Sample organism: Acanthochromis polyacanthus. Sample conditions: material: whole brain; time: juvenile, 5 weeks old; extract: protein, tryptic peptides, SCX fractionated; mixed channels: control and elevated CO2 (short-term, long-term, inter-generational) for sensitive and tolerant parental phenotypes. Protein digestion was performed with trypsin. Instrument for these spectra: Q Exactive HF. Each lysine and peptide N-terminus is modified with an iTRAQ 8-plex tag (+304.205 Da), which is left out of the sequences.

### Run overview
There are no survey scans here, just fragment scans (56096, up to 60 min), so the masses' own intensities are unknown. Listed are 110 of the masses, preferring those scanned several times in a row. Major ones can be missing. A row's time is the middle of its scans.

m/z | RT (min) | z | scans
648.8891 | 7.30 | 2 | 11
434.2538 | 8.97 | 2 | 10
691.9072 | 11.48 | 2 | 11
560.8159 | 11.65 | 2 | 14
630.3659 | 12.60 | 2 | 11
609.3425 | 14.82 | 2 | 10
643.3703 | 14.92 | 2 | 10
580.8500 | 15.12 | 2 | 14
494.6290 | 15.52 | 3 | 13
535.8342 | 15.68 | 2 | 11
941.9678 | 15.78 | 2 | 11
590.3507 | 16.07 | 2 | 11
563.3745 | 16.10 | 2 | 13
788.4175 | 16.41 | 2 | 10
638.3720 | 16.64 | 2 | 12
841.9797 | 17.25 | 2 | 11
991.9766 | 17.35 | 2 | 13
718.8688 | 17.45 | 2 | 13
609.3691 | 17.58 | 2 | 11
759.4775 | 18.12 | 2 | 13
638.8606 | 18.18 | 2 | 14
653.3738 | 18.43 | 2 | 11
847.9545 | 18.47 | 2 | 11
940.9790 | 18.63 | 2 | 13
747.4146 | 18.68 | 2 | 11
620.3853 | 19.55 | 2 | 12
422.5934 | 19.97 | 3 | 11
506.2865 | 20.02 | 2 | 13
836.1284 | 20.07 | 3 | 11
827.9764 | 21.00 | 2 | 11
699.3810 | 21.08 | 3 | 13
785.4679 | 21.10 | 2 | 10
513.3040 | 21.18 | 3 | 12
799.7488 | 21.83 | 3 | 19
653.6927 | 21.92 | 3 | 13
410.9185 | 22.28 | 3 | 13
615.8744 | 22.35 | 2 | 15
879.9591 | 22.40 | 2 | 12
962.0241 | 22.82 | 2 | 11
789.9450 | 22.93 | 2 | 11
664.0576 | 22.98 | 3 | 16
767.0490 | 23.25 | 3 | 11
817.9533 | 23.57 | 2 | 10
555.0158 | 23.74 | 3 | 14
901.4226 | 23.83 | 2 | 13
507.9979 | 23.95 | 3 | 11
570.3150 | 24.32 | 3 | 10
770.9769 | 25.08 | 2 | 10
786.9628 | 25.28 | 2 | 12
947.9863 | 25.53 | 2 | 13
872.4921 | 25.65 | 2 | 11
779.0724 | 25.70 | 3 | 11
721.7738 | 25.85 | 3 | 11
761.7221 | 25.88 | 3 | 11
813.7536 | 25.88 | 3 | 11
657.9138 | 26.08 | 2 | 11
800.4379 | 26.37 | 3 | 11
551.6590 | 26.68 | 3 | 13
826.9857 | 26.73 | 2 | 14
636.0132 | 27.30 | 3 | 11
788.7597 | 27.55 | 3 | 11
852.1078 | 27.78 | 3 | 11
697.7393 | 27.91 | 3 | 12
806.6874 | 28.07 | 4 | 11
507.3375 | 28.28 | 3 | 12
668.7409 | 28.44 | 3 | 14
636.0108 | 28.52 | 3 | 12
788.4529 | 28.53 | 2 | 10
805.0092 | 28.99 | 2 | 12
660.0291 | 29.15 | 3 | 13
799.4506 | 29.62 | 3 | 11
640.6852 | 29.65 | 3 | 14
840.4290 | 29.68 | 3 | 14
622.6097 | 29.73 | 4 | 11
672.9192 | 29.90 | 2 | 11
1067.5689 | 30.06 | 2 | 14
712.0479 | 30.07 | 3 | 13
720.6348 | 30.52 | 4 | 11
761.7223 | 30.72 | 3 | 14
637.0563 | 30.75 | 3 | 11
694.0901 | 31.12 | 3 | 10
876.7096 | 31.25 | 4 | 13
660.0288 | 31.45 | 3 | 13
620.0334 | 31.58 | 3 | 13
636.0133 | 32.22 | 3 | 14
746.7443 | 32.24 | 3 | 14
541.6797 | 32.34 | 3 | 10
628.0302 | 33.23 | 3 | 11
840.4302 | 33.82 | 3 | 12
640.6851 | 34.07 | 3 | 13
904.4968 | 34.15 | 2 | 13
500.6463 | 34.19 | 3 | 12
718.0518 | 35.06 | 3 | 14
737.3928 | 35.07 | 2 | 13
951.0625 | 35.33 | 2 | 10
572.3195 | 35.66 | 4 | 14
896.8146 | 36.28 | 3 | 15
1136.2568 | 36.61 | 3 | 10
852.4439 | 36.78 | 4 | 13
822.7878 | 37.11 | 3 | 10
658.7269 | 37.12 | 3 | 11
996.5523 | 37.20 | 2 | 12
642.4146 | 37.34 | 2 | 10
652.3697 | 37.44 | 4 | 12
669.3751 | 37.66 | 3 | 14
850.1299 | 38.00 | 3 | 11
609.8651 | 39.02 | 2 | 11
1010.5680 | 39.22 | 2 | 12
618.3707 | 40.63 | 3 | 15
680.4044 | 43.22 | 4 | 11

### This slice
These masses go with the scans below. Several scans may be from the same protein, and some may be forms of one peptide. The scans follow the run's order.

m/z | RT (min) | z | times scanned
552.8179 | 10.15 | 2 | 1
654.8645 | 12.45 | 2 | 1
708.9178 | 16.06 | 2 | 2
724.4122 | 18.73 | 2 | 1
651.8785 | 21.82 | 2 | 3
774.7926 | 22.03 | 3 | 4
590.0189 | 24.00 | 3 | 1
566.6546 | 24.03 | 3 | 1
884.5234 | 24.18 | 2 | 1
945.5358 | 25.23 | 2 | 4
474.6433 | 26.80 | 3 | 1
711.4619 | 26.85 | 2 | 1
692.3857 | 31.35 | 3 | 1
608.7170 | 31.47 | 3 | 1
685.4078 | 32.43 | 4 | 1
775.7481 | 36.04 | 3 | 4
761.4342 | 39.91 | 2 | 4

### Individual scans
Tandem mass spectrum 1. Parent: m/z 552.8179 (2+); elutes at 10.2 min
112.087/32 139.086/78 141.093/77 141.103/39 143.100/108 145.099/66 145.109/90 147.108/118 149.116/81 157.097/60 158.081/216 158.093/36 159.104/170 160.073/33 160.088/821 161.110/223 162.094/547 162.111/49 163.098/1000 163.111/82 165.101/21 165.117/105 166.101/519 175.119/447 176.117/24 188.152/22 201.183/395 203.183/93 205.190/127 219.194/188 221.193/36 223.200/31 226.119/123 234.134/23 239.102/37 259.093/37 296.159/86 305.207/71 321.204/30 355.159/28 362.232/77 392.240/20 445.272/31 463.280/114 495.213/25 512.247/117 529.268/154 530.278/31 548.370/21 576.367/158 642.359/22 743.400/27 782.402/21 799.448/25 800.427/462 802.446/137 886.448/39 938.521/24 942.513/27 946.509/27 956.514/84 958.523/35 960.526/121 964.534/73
Interpretation: GTIPQER
ID confidence: 0.90
Source protein: Hydroxyacid-oxoacid transhydrogenase, mitochondrial (A0A3Q1FEG3)
Explained peaks: 175.119 y1, 576.367 b3, 529.268 y4, 512.247 y4-NH3, 463.280 b2, 362.232 b1, 158.093 y1-NH3, 112.087 imm. R-NH3, 445.272 b2-H2O, 743.400 y6, 642.359 y5, 548.370 a3

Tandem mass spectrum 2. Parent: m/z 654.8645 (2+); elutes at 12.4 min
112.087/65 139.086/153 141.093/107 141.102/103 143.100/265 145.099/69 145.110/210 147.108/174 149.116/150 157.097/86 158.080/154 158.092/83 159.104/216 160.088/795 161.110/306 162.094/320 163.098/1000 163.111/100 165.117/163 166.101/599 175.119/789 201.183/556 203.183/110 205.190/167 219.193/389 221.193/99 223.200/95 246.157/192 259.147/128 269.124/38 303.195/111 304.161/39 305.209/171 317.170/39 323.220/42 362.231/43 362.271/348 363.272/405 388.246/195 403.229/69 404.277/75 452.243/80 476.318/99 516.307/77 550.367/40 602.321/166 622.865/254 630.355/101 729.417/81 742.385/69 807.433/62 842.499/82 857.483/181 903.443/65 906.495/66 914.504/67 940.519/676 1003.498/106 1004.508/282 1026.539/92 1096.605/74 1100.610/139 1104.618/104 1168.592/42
Interpretation: M[Oxidation]QVQVVER
ID confidence: 0.90
Source protein: Flotillin (A0A3Q1EK34)
Explained peaks: 175.119 y1, 622.865 precursor-CH4SO^2, 857.483 y7, 305.209 intact tag, 630.355 y5, 158.092 y1-NH3, 842.499 b5-CH4SO, 729.417 y6, 452.243 b1, 516.307 b2-CH4SO, 403.229 y3, 906.495 b5, 112.087 imm. R-NH3, 807.433 b4, 304.161 y2

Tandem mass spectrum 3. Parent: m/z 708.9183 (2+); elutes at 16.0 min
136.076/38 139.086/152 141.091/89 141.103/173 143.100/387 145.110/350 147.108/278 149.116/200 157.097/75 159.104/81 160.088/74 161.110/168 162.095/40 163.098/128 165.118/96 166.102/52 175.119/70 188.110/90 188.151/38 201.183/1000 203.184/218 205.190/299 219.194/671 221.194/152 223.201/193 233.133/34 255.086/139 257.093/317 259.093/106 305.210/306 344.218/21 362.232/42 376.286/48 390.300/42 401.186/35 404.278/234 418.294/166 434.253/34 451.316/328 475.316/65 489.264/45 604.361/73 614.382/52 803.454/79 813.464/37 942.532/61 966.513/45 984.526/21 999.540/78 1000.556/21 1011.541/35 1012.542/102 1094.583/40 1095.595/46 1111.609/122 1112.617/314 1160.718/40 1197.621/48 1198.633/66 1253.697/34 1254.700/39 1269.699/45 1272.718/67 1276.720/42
Interpretation: IGEAQYK
ID confidence: 0.90
Source protein: Flotillin (A0A3Q1EK34)
Explained peaks: 451.316 y1, 305.210 intact tag, 418.294 b1, 803.454 b5, 999.540 y6, 604.361 b3, 475.316 b2, 942.532 y5, 614.382 y2, 966.513 b6, 390.300 a1, 136.076 imm. Y, 813.464 y4

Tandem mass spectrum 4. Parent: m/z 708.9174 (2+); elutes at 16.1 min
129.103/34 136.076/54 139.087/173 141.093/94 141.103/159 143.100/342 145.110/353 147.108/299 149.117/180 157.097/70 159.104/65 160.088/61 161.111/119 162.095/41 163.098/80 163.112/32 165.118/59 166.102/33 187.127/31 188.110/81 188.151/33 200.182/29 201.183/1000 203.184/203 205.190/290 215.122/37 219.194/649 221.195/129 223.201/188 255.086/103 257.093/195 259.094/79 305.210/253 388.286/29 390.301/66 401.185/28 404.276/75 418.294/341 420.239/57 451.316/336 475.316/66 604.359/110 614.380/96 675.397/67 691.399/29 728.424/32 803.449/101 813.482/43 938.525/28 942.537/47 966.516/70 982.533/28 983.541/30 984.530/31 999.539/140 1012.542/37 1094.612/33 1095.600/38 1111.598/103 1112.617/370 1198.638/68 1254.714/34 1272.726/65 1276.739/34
Same precursor as scan 3 and at about the same time. The peaks in common include scan 3's b2, b3, b5, b6, y1, y2, y4 and y6.
Interpretation: IGEAQYK
ID confidence: 0.99
Source protein: Flotillin (A0A3Q1EK34)
Explained peaks: 418.294 b1, 451.316 y1, 305.210 intact tag, 999.539 y6, 604.359 b3, 803.449 b5, 614.380 y2, 966.516 b6, 675.397 b4, 475.316 b2, 390.301 a1, 136.076 imm. Y, 813.482 y4, 938.525 a6

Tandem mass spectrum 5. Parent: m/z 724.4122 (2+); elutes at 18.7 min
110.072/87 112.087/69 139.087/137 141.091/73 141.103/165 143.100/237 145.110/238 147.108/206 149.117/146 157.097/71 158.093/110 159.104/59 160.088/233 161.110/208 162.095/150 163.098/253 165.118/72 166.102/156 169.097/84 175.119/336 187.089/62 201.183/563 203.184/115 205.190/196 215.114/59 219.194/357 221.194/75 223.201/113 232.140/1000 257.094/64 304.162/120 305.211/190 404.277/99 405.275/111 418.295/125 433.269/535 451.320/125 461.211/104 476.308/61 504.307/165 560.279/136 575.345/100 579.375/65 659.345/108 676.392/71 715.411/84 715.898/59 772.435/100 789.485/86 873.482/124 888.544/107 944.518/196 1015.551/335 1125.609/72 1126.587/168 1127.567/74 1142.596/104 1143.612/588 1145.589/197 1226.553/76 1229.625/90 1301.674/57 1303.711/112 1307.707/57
Interpretation: QAATLVVGGDGR
ID confidence: 0.99
Source protein: Alpha-D-phosphohexomutase alpha/beta/alpha domain-containing protein (A0A3Q1FCH2)
Explained peaks: 232.140 y2, 433.269 b1, 175.119 y1, 1015.551 y11, 944.518 y10, 305.211 intact tag, 504.307 b2, 560.279 y6, 873.482 y9, 405.275 a1, 158.093 y1-NH3, 659.345 y7, 888.544 b6, 461.211 y5, 575.345 b3, 772.435 y8, 789.485 b5, 715.411 precursor-H2O^2, 676.392 b4, 112.087 imm. R-NH3, 476.308 a2, 715.898 precursor-NH3^2, 215.114 y2-NH3

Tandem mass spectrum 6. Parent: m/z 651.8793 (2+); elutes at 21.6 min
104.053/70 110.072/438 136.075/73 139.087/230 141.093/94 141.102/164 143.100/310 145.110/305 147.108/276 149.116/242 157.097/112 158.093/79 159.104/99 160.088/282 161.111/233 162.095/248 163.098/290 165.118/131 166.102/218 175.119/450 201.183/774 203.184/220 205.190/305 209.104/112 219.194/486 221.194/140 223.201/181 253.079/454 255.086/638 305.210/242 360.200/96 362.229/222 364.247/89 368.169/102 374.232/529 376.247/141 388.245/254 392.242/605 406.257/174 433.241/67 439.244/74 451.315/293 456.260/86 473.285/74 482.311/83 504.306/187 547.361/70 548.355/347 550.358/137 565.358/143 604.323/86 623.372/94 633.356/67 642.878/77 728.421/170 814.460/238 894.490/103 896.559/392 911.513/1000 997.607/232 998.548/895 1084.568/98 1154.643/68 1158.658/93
Interpretation: SPPLMIAGGR
ID confidence: 0.99
Source protein: Flotillin (A0A3Q1EK34)
Explained peaks: 911.513 y9, 392.242 b1, 175.119 y1, 814.460 y8, 894.490 y9-NH3, 360.200 y4, 364.247 a1, 456.260 y9^2, 604.323 y6, 158.093 y1-NH3, 642.878 precursor-H2O^2, 473.285 y5, 104.053 imm. M

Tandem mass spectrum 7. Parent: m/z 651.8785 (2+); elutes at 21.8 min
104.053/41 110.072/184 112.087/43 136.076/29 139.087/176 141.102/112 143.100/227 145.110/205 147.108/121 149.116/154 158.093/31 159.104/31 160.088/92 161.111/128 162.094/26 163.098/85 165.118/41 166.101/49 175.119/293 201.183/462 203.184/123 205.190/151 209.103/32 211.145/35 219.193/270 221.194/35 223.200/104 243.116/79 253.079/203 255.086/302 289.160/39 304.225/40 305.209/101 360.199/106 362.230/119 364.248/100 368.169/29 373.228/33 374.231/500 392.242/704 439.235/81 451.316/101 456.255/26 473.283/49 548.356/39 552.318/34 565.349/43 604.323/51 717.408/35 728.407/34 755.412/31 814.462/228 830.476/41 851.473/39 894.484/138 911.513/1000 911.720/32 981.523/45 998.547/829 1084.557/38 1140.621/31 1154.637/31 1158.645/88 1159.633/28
The same precursor as scan 6 and at about the same time. Shared peaks include that scan's b1, y1, y4, y5, y6, y8 and y9.
Interpretation: SPPLMIAGGR
ID confidence: 0.99
Source protein: Flotillin (A0A3Q1EK34)
Explained peaks: 911.513 y9, 392.242 b1, 175.119 y1, 814.462 y8, 894.484 y9-NH3, 360.199 y4, 364.248 a1, 439.235 int PPLM, 604.323 y6, 473.283 y5, 112.087 imm. R-NH3, 104.053 imm. M, 830.476 b5, 289.160 y3, 717.408 y7, 552.318 int PPLMI, 158.093 y1-NH3

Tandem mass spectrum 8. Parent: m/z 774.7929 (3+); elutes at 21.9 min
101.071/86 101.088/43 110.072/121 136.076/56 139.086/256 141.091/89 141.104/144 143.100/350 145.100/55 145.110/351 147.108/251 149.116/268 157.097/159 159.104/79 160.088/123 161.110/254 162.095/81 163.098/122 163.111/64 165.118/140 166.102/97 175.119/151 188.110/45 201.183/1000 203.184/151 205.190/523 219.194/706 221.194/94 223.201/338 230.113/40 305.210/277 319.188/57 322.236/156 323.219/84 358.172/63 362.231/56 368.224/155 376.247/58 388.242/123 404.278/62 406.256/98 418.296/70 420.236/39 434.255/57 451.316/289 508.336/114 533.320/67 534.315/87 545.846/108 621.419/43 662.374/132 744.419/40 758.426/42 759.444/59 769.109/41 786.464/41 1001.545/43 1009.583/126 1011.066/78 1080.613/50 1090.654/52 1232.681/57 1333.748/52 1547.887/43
Interpretation: TQQITLQDQEIIRK
ID confidence: 0.90
Source protein: Flotillin (A0A3Q1EK34)
Explained peaks: 451.316 y1, 305.210 intact tag, 662.374 b3, 545.846 y6^2, 406.256 b1, 534.315 b2, 101.071 imm. Q, 1232.681 b8, 1333.748 y8, 1547.887 y10, 758.426 b4-NH3, 769.109 precursor-NH3^3

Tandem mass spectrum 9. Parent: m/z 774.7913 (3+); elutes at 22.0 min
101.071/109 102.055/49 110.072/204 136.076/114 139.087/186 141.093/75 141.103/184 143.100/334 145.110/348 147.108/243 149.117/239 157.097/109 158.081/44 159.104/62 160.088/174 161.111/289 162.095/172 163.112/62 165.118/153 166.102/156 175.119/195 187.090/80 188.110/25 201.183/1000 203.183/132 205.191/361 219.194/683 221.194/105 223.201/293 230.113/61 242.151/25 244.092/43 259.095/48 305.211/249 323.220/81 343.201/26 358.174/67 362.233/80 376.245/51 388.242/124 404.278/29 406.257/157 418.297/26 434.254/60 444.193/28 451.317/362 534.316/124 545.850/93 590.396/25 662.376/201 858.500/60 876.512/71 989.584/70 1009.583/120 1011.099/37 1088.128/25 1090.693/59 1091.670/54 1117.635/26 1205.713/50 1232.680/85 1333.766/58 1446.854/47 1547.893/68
The same precursor as scan 8 and at about the same time. Recurring here: that scan's b1, b2, b3, b8, y1, y6^2, y8 and y10.
Interpretation: TQQITLQDQEIIRK
ID confidence: 0.99
Source protein: Flotillin (A0A3Q1EK34)
Explained peaks: 451.317 y1, 305.211 intact tag, 662.376 b3, 406.257 b1, 534.316 b2, 101.071 imm. Q, 545.850 y6^2, 1232.680 b8, 876.512 b5, 989.584 b6, 1547.893 y10, 858.500 b5-H2O, 1090.693 y6, 1333.766 y8, 1205.713 y7, 102.055 imm. E, 1446.854 y9, 1117.635 b7, 590.396 y2-NH3

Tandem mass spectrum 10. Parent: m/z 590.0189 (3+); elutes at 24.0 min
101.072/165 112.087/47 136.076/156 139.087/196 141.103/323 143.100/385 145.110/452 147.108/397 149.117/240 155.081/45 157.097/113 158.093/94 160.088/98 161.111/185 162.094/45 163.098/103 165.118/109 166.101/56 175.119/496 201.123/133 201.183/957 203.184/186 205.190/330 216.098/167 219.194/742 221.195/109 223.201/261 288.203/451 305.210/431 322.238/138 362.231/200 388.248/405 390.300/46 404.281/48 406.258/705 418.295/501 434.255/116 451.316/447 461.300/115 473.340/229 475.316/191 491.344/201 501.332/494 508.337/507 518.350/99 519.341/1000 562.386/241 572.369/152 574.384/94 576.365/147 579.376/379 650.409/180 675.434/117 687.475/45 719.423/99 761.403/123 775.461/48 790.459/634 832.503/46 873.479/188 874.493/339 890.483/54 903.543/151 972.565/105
Interpretation: LTGVDISQAAGK
ID confidence: 0.99
Source protein: Flotillin (A0A3Q1EK34)
Explained peaks: 519.341 b2, 790.459 b5, 508.337 y2, 418.295 b1, 501.332 b2-H2O, 451.316 y1, 305.210 intact tag, 579.376 y3, 491.344 a2, 650.409 y4, 101.072 imm. Q, 903.543 b6, 576.365 b3, 675.434 b4, 972.565 b7-H2O, 390.300 a1

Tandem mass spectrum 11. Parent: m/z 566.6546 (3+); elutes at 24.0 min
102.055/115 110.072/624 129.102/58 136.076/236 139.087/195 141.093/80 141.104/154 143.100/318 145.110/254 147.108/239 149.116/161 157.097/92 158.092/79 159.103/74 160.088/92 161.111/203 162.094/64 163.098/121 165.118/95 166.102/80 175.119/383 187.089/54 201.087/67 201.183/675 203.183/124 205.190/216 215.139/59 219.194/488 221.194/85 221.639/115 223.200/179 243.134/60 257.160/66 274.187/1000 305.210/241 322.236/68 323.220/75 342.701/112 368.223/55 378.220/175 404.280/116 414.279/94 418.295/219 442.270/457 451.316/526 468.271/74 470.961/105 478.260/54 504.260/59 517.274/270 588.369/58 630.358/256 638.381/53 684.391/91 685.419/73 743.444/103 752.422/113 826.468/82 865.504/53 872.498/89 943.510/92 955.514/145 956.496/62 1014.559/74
Interpretation: HLEAAEILGADVR
ID confidence: 0.99
Source protein: Hydroxyacid-oxoacid transhydrogenase, mitochondrial (A0A3Q1FEG3)
Explained peaks: 274.187 y2, 110.072 imm. H, 442.270 b1, 175.119 y1, 517.274 y5, 630.358 y6, 305.210 intact tag, 378.220 b4^2, 955.514 b6, 221.639 b1^2, 102.055 imm. E, 342.701 b3^2, 743.444 y7, 414.279 a1, 943.510 y9, 684.391 b3, 872.498 y8, 826.468 b5, 158.092 y1-NH3, 1014.559 y10, 257.160 y2-NH3, 478.260 b6^2

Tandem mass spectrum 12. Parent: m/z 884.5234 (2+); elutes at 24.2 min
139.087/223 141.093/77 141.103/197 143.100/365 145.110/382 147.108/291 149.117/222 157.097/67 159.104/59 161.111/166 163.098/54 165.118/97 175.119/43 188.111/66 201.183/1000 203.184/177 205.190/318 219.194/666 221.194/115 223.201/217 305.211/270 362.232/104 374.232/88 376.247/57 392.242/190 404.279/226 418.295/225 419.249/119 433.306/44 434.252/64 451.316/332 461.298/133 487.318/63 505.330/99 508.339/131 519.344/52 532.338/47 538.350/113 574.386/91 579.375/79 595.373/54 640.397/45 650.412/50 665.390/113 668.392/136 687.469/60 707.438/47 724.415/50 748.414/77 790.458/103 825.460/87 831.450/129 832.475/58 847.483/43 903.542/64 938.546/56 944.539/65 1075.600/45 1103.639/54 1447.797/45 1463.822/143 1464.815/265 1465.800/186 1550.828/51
Same neutral mass as scan 10, in a different charge state and at about the same time. Recurring here: that scan's b1, b2, b5, b6, y1, y2, y3 and y4.
Interpretation: LTGVDISQAAGK
ID confidence: 0.90
Source protein: Flotillin (A0A3Q1EK34)
Explained peaks: 451.316 y1, 305.211 intact tag, 418.295 b1, 508.339 y2, 790.458 b5, 579.375 y3, 903.542 b6, 519.344 b2, 650.412 y4, 1075.600 y8-H2O, 433.306 y1-H2O
Looks chimeric with: SIYYITGESK/2 at m/z 885.00, with 505.330 b2, 538.350 y2, 668.392 b3, 724.415 y4, 825.460 y5, 831.450 b4, 938.546 y6, 944.539 b5

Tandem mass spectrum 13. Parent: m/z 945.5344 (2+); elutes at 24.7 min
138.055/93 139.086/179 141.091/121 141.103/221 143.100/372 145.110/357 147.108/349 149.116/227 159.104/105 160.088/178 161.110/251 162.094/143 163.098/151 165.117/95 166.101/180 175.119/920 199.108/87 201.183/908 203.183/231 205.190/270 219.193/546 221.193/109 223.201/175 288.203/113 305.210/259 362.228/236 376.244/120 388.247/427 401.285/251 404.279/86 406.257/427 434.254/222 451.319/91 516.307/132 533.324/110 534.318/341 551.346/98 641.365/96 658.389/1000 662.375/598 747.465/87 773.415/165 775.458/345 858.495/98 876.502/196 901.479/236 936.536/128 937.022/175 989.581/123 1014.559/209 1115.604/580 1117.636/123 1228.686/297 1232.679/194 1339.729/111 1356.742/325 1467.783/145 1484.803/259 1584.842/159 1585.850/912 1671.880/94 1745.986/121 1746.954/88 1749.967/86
Compared with scan 9, this peptide measures about 432.30 Da lighter. Recurring here: that scan's b1, b2, b3, b5, b6, b7 and b8. Moved by the same mass: scan 9's y6 to 658.389 (y5 here), y7 to 773.415 (y6 here), y8 to 901.479 (y7 here), y9 to 1014.559 (y8 here), y10 to 1115.604 (y9 here).
Interpretation: TQQITLQDQEIIR
ID confidence: 0.99
Source protein: Flotillin (A0A3Q1EK34)
Explained peaks: 658.389 y5, 175.119 y1, 1585.850 b11-NH3, 662.375 b3, 1115.604 y9, 406.257 b1, 775.458 b4, 534.318 b2, 1356.742 y11, 1228.686 y10, 1484.803 y12, 305.210 intact tag, 401.285 y3, 901.479 y7, 1014.559 y8, 876.502 b5, 1232.679 b8, 937.022 precursor-NH3^2, 773.415 y6, 1584.842 b11-H2O, 1467.783 y12-NH3, 516.307 b2-H2O, 936.536 precursor-H2O^2, 989.581 b6, 1117.636 b7, 288.203 y2, 1339.729 y11-NH3, 858.495 b5-H2O, 641.365 y5-NH3, 747.465 a4

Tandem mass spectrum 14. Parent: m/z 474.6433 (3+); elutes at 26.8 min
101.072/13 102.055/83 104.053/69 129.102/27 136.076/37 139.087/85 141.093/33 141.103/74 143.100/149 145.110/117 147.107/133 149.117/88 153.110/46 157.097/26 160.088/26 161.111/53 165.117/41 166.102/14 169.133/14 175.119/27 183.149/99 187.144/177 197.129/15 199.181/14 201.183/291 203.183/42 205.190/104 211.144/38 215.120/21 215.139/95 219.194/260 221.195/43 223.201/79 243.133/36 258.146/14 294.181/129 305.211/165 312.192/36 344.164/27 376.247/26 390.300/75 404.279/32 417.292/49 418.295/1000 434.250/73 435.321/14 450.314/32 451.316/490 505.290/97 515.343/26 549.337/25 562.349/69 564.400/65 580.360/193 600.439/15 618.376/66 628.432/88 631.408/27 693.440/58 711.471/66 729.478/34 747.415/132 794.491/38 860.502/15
Interpretation: LPITLEK
ID confidence: 0.99
Source protein: Flotillin (A0A3Q1EK34)
Explained peaks: 418.295 b1, 451.316 y1, 580.360 y2, 305.211 intact tag, 294.181 int PIT-H2O, 628.432 b3, 102.055 imm. E, 390.300 a1, 562.349 y2-H2O, 711.471 b4-H2O, 693.440 y3, 794.491 y4, 312.192 int PIT, 729.478 b4, 515.343 b2, 600.439 a3

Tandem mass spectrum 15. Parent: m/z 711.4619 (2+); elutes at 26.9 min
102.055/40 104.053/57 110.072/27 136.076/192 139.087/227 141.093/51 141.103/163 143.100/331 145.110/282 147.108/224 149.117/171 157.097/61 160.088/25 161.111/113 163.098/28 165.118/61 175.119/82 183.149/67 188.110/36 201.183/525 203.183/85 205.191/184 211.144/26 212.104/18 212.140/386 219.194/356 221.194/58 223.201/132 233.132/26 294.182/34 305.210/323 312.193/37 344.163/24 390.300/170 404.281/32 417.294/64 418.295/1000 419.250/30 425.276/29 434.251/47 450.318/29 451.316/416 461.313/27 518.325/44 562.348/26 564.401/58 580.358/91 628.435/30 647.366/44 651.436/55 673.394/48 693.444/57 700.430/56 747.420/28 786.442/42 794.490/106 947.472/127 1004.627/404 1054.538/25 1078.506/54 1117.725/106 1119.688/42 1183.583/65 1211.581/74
Same neutral mass as scan 14, at another charge and at about the same time. The peaks in common include that scan's b1, b3, y1, y2, y3 and y4.
Interpretation: LPITLEK
ID confidence: 0.95
Source protein: Flotillin (A0A3Q1EK34)
Explained peaks: 418.295 b1, 451.316 y1, 1004.627 y6, 305.210 intact tag, 390.300 a1, 794.490 y4, 580.358 y2, 693.444 y3, 102.055 imm. E, 312.193 int PIT, 294.182 int PIT-H2O, 628.435 b3, 425.276 int PITL, 562.348 y2-H2O
Looks chimeric with: NVEGQDMLYQSLK/3 at m/z 711.72, with 518.325 b2, 564.401 y2, 647.366 b3, 651.436 y3, 947.472 b6, 1078.506 b7

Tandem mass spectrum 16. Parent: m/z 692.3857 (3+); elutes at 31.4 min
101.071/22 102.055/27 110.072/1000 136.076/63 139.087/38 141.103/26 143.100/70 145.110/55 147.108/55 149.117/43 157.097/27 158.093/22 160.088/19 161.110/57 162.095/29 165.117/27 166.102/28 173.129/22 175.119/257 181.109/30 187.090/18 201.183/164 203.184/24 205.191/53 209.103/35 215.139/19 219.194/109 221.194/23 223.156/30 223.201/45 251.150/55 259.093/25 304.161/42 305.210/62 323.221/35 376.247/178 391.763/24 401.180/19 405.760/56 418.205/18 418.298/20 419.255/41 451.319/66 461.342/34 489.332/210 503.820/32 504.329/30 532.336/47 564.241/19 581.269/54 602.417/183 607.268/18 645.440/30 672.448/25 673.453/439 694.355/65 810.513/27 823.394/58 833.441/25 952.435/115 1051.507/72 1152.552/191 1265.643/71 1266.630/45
Interpretation: AIIAHLTVEEIYQDR
ID confidence: 0.99
Source protein: Flotillin (A0A3Q1EK34)
Explained peaks: 110.072 imm. H, 673.453 b4, 175.119 y1, 489.332 b2, 1152.552 y9, 602.417 b3, 376.247 b1, 952.435 y7, 1051.507 y8, 1265.643 y10, 694.355 y5, 136.076 imm. Y, 305.210 intact tag, 823.394 y6, 405.760 b5^2, 251.150 int HL, 581.269 y4, 209.103 int AH, 461.342 a2, 503.820 b7-H2O^2, 223.156 int HL-CO, 181.109 int AH-CO, 102.055 imm. E, 810.513 b5, 259.093 int EE, 158.093 y1-NH3, 101.071 imm. Q, 215.139 int LT, 564.241 y4-NH3, 401.180 y3-NH3, 418.205 y3

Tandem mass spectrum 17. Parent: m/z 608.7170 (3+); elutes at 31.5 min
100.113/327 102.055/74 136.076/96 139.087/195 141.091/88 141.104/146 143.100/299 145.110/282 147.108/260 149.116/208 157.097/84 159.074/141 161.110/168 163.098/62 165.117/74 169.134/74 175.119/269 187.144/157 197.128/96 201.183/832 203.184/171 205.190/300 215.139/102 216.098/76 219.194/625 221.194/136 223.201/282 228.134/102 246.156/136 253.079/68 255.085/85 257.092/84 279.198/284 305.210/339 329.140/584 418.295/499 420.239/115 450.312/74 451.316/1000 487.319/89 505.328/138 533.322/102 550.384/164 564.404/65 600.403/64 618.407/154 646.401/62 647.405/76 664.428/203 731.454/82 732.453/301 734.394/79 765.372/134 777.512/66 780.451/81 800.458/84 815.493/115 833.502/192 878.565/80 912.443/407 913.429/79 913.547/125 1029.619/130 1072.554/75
Interpretation: ISLNTLTLNVK
ID confidence: 0.99
Source protein: a variant or close relative of Flotillin (A0A3Q1EK34)
Explained peaks: 451.316 y1, 418.295 b1, 305.210 intact tag, 732.453 b4, 664.428 y3, 833.502 b5, 550.384 y2, 618.407 b3, 505.328 b2, 1029.619 b7-H2O, 815.493 b5-H2O, 487.319 b2-H2O, 878.565 y5, 647.405 y3-NH3, 777.512 y4, 600.403 b3-H2O

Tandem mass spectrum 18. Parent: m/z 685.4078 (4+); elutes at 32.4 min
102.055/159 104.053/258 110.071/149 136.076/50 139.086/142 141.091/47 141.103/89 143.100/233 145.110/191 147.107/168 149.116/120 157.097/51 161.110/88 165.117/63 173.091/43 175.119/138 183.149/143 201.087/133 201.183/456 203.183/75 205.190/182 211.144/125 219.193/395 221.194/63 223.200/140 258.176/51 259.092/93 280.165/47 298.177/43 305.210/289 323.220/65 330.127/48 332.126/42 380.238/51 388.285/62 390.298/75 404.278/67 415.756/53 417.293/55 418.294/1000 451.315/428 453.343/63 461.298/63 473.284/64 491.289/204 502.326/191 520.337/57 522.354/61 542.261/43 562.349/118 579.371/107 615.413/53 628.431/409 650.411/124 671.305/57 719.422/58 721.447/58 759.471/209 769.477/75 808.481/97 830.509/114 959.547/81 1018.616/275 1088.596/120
Interpretation: LPLMAEEISKPLSAAQK
ID confidence: 0.99
Source protein: Flotillin (A0A3Q1EK34)
Explained peaks: 418.294 b1, 451.315 y1, 628.431 b3, 305.210 intact tag, 1018.616 y7, 104.053 imm. M, 759.471 b4, 502.326 int SK-H2O, 102.055 imm. E, 183.149 int PL-CO, 201.087 int AE, 211.144 int PL, 650.411 y3, 1088.596 b7, 562.349 y2-NH3, 830.509 b5, 579.371 y2, 808.481 y5, 259.092 int EE, 959.547 b6, 390.298 a1, 769.477 y9^2, 721.447 y4, 671.305 int PLMAEE, 520.337 int SK, 330.127 int AEE, 280.165 int PLS-H2O, 298.177 int PLS, 173.091 int AE-CO, 542.261 int PLMAE, 332.126 int MAE

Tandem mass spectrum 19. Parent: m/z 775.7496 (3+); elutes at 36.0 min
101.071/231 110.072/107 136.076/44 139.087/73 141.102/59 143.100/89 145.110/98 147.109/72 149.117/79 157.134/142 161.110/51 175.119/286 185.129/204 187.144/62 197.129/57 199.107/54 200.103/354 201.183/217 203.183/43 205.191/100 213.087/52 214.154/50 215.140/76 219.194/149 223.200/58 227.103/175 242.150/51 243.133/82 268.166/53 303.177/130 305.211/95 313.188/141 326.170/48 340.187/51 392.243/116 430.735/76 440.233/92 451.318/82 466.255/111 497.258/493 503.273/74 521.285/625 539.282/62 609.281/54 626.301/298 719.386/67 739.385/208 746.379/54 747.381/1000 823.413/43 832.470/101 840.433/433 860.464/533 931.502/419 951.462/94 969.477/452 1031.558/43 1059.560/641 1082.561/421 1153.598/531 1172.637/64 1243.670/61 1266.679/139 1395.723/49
Interpretation: SEPEIAQIALETLEGHQR
ID confidence: 0.99
Source protein: a variant or close relative of Flotillin (A0A3Q1EK34)
Explained peaks: 747.381 b4, 1059.560 b7, 521.285 b2, 860.464 b5, 1153.598 y10, 497.258 y4, 969.477 y8, 840.433 y7, 1082.561 y9, 931.502 b6, 200.103 int AQ, 626.301 y5, 175.119 y1, 101.071 imm. Q, 739.385 y6, 185.129 int IA, 227.103 int EP, 157.134 int IA-CO, 313.188 int IAQ, 1266.679 y11, 303.177 y2, 392.243 b1, 110.072 imm. H, 832.470 a5, 305.211 intact tag, 951.462 y8-H2O, 440.233 y3, 243.133 int EI, 215.140 int TL, 503.273 b2-H2O, 719.386 a4, 1172.637 b8, 187.144 int TL-CO, 539.282 int PEIAQ, 1243.670 b9, 197.129 int TL-H2O, 199.107 int EP-CO, 609.281 y5-NH3, 340.187 int PEI, 242.150 int QI, 214.154 int QI-CO, 823.413 y7-NH3

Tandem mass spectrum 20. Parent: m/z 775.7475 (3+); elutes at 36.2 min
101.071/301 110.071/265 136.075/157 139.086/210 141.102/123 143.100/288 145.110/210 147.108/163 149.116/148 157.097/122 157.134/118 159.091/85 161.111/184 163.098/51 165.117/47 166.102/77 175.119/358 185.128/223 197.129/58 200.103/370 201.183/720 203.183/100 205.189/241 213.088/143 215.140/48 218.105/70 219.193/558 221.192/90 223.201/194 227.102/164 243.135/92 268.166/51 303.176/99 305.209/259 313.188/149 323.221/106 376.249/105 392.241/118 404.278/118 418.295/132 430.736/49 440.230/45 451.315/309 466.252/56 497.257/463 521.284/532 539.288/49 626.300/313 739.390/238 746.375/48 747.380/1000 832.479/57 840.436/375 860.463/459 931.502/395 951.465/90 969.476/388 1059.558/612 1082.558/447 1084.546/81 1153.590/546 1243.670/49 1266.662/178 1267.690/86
The same precursor as scan 19 and at about the same time. The peaks in common include scan 19's y4, y5, y6, y7, y8, y9, y10 and y11.
Interpretation: SEPEIAQIALETLEGHQR
ID confidence: 0.99
Source protein: a variant or close relative of Flotillin (A0A3Q1EK34)
Explained peaks: 747.380 b4, 1059.558 b7, 1153.590 y10, 521.284 b2, 497.257 y4, 860.463 b5, 1082.558 y9, 931.502 b6, 969.476 y8, 840.436 y7, 200.103 int AQ, 175.119 y1, 626.300 y5, 101.071 imm. Q, 110.071 imm. H, 305.209 intact tag, 739.390 y6, 185.128 int IA, 1266.662 y11, 227.102 int EP, 313.188 int IAQ, 392.241 b1, 157.134 int IA-CO, 303.176 y2, 243.135 int EI, 951.465 y8-H2O, 197.129 int TL-H2O, 1243.670 b9, 215.140 int TL, 440.230 y3

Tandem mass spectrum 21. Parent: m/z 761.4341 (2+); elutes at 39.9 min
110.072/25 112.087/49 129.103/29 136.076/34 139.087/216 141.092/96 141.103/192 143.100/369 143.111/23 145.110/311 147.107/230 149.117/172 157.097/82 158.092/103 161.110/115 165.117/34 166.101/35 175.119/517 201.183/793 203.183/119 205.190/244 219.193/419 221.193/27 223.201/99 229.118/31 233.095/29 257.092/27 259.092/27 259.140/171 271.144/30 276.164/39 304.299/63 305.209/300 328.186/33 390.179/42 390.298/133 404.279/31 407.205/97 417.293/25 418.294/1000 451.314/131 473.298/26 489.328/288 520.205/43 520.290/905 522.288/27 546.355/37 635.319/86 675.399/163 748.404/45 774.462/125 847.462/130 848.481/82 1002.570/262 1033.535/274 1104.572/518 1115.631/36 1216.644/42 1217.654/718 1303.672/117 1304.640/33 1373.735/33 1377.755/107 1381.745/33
Interpretation: LAGEVLDIMTR
ID confidence: 0.99
Source protein: Flotillin (A0A3Q1EK34)
Explained peaks: 418.294 b1, 520.290 y4, 1104.572 y10, 175.119 y1, 489.328 b2, 1033.535 y9, 1002.570 b7, 259.140 y2-NH3, 675.399 b4, 390.298 a1, 847.462 y7, 774.462 b5, 158.092 y1-NH3, 407.205 y3, 635.319 y5, 112.087 imm. R-NH3, 748.404 y6, 390.179 y3-NH3, 276.164 y2, 546.355 b3, 328.186 int VLD, 229.118 int EV, 233.095 int MT

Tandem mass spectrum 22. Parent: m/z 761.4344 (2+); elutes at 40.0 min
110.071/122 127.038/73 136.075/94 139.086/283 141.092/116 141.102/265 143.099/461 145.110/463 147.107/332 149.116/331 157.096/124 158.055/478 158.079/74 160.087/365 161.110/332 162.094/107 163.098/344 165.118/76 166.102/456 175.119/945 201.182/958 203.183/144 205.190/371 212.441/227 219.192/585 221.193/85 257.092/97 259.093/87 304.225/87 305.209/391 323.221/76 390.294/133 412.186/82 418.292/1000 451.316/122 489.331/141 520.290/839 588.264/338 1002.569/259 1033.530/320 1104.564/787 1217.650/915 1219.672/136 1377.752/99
Same precursor as scan 21 and at about the same time. Shared peaks include scan 21's b1, b2, b7, y1, y4, y9 and y10.
Interpretation: LAGEVLDIMTR
ID confidence: 0.90
Source protein: Flotillin (A0A3Q1EK34)
Explained peaks: 418.292 b1, 175.119 y1, 520.290 y4, 1104.564 y10, 305.209 intact tag, 1033.530 y9, 1002.569 b7, 489.331 b2, 390.294 a1

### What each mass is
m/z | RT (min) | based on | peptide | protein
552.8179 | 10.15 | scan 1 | GTIPQER | Hydroxyacid-oxoacid transhydrogenase, mitochondrial (A0A3Q1FEG3)
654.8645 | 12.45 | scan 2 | M[Oxidation]QVQVVER | Flotillin (A0A3Q1EK34)
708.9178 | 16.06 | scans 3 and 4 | IGEAQYK | Flotillin (A0A3Q1EK34)
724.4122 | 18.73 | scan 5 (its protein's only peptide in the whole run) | QAATLVVGGDGR | Alpha-D-phosphohexomutase alpha/beta/alpha domain-containing protein (A0A3Q1FCH2) (rests on one peptide)
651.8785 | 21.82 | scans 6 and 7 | SPPLMIAGGR | Flotillin (A0A3Q1EK34)
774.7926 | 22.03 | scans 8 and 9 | TQQITLQDQEIIRK | Flotillin (A0A3Q1EK34)
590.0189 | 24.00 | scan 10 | LTGVDISQAAGK | Flotillin (A0A3Q1EK34)
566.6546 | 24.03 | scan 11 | HLEAAEILGADVR | Hydroxyacid-oxoacid transhydrogenase, mitochondrial (A0A3Q1FEG3)
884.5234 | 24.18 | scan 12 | LTGVDISQAAGK | Flotillin (A0A3Q1EK34)
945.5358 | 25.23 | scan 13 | TQQITLQDQEIIR | Flotillin (A0A3Q1EK34)
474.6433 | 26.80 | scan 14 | LPITLEK | Flotillin (A0A3Q1EK34)
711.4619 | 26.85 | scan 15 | LPITLEK | Flotillin (A0A3Q1EK34)
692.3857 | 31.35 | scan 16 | AIIAHLTVEEIYQDR | Flotillin (A0A3Q1EK34)
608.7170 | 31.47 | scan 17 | ISLNTLTLNVK | a variant or close relative of Flotillin (A0A3Q1EK34)
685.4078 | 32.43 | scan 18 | LPLMAEEISKPLSAAQK | Flotillin (A0A3Q1EK34)
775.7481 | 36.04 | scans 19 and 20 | SEPEIAQIALETLEGHQR | a variant or close relative of Flotillin (A0A3Q1EK34)
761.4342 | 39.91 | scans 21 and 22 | LAGEVLDIMTR | Flotillin (A0A3Q1EK34)

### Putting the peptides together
- Scans 1 and 11: 2 peptides of Hydroxyacid-oxoacid transhydrogenase, mitochondrial (A0A3Q1FEG3). These scans cover residues 379-391 and 435-441 of its 466 residues.
- Scans 2, 3, 4, 6, 7, 8, 9, 10, 12, 13, 14, 15, 16, 17, 18, 19, 20, 21 and 22: 12 peptides of Flotillin (A0A3Q1EK34) or of its close relatives.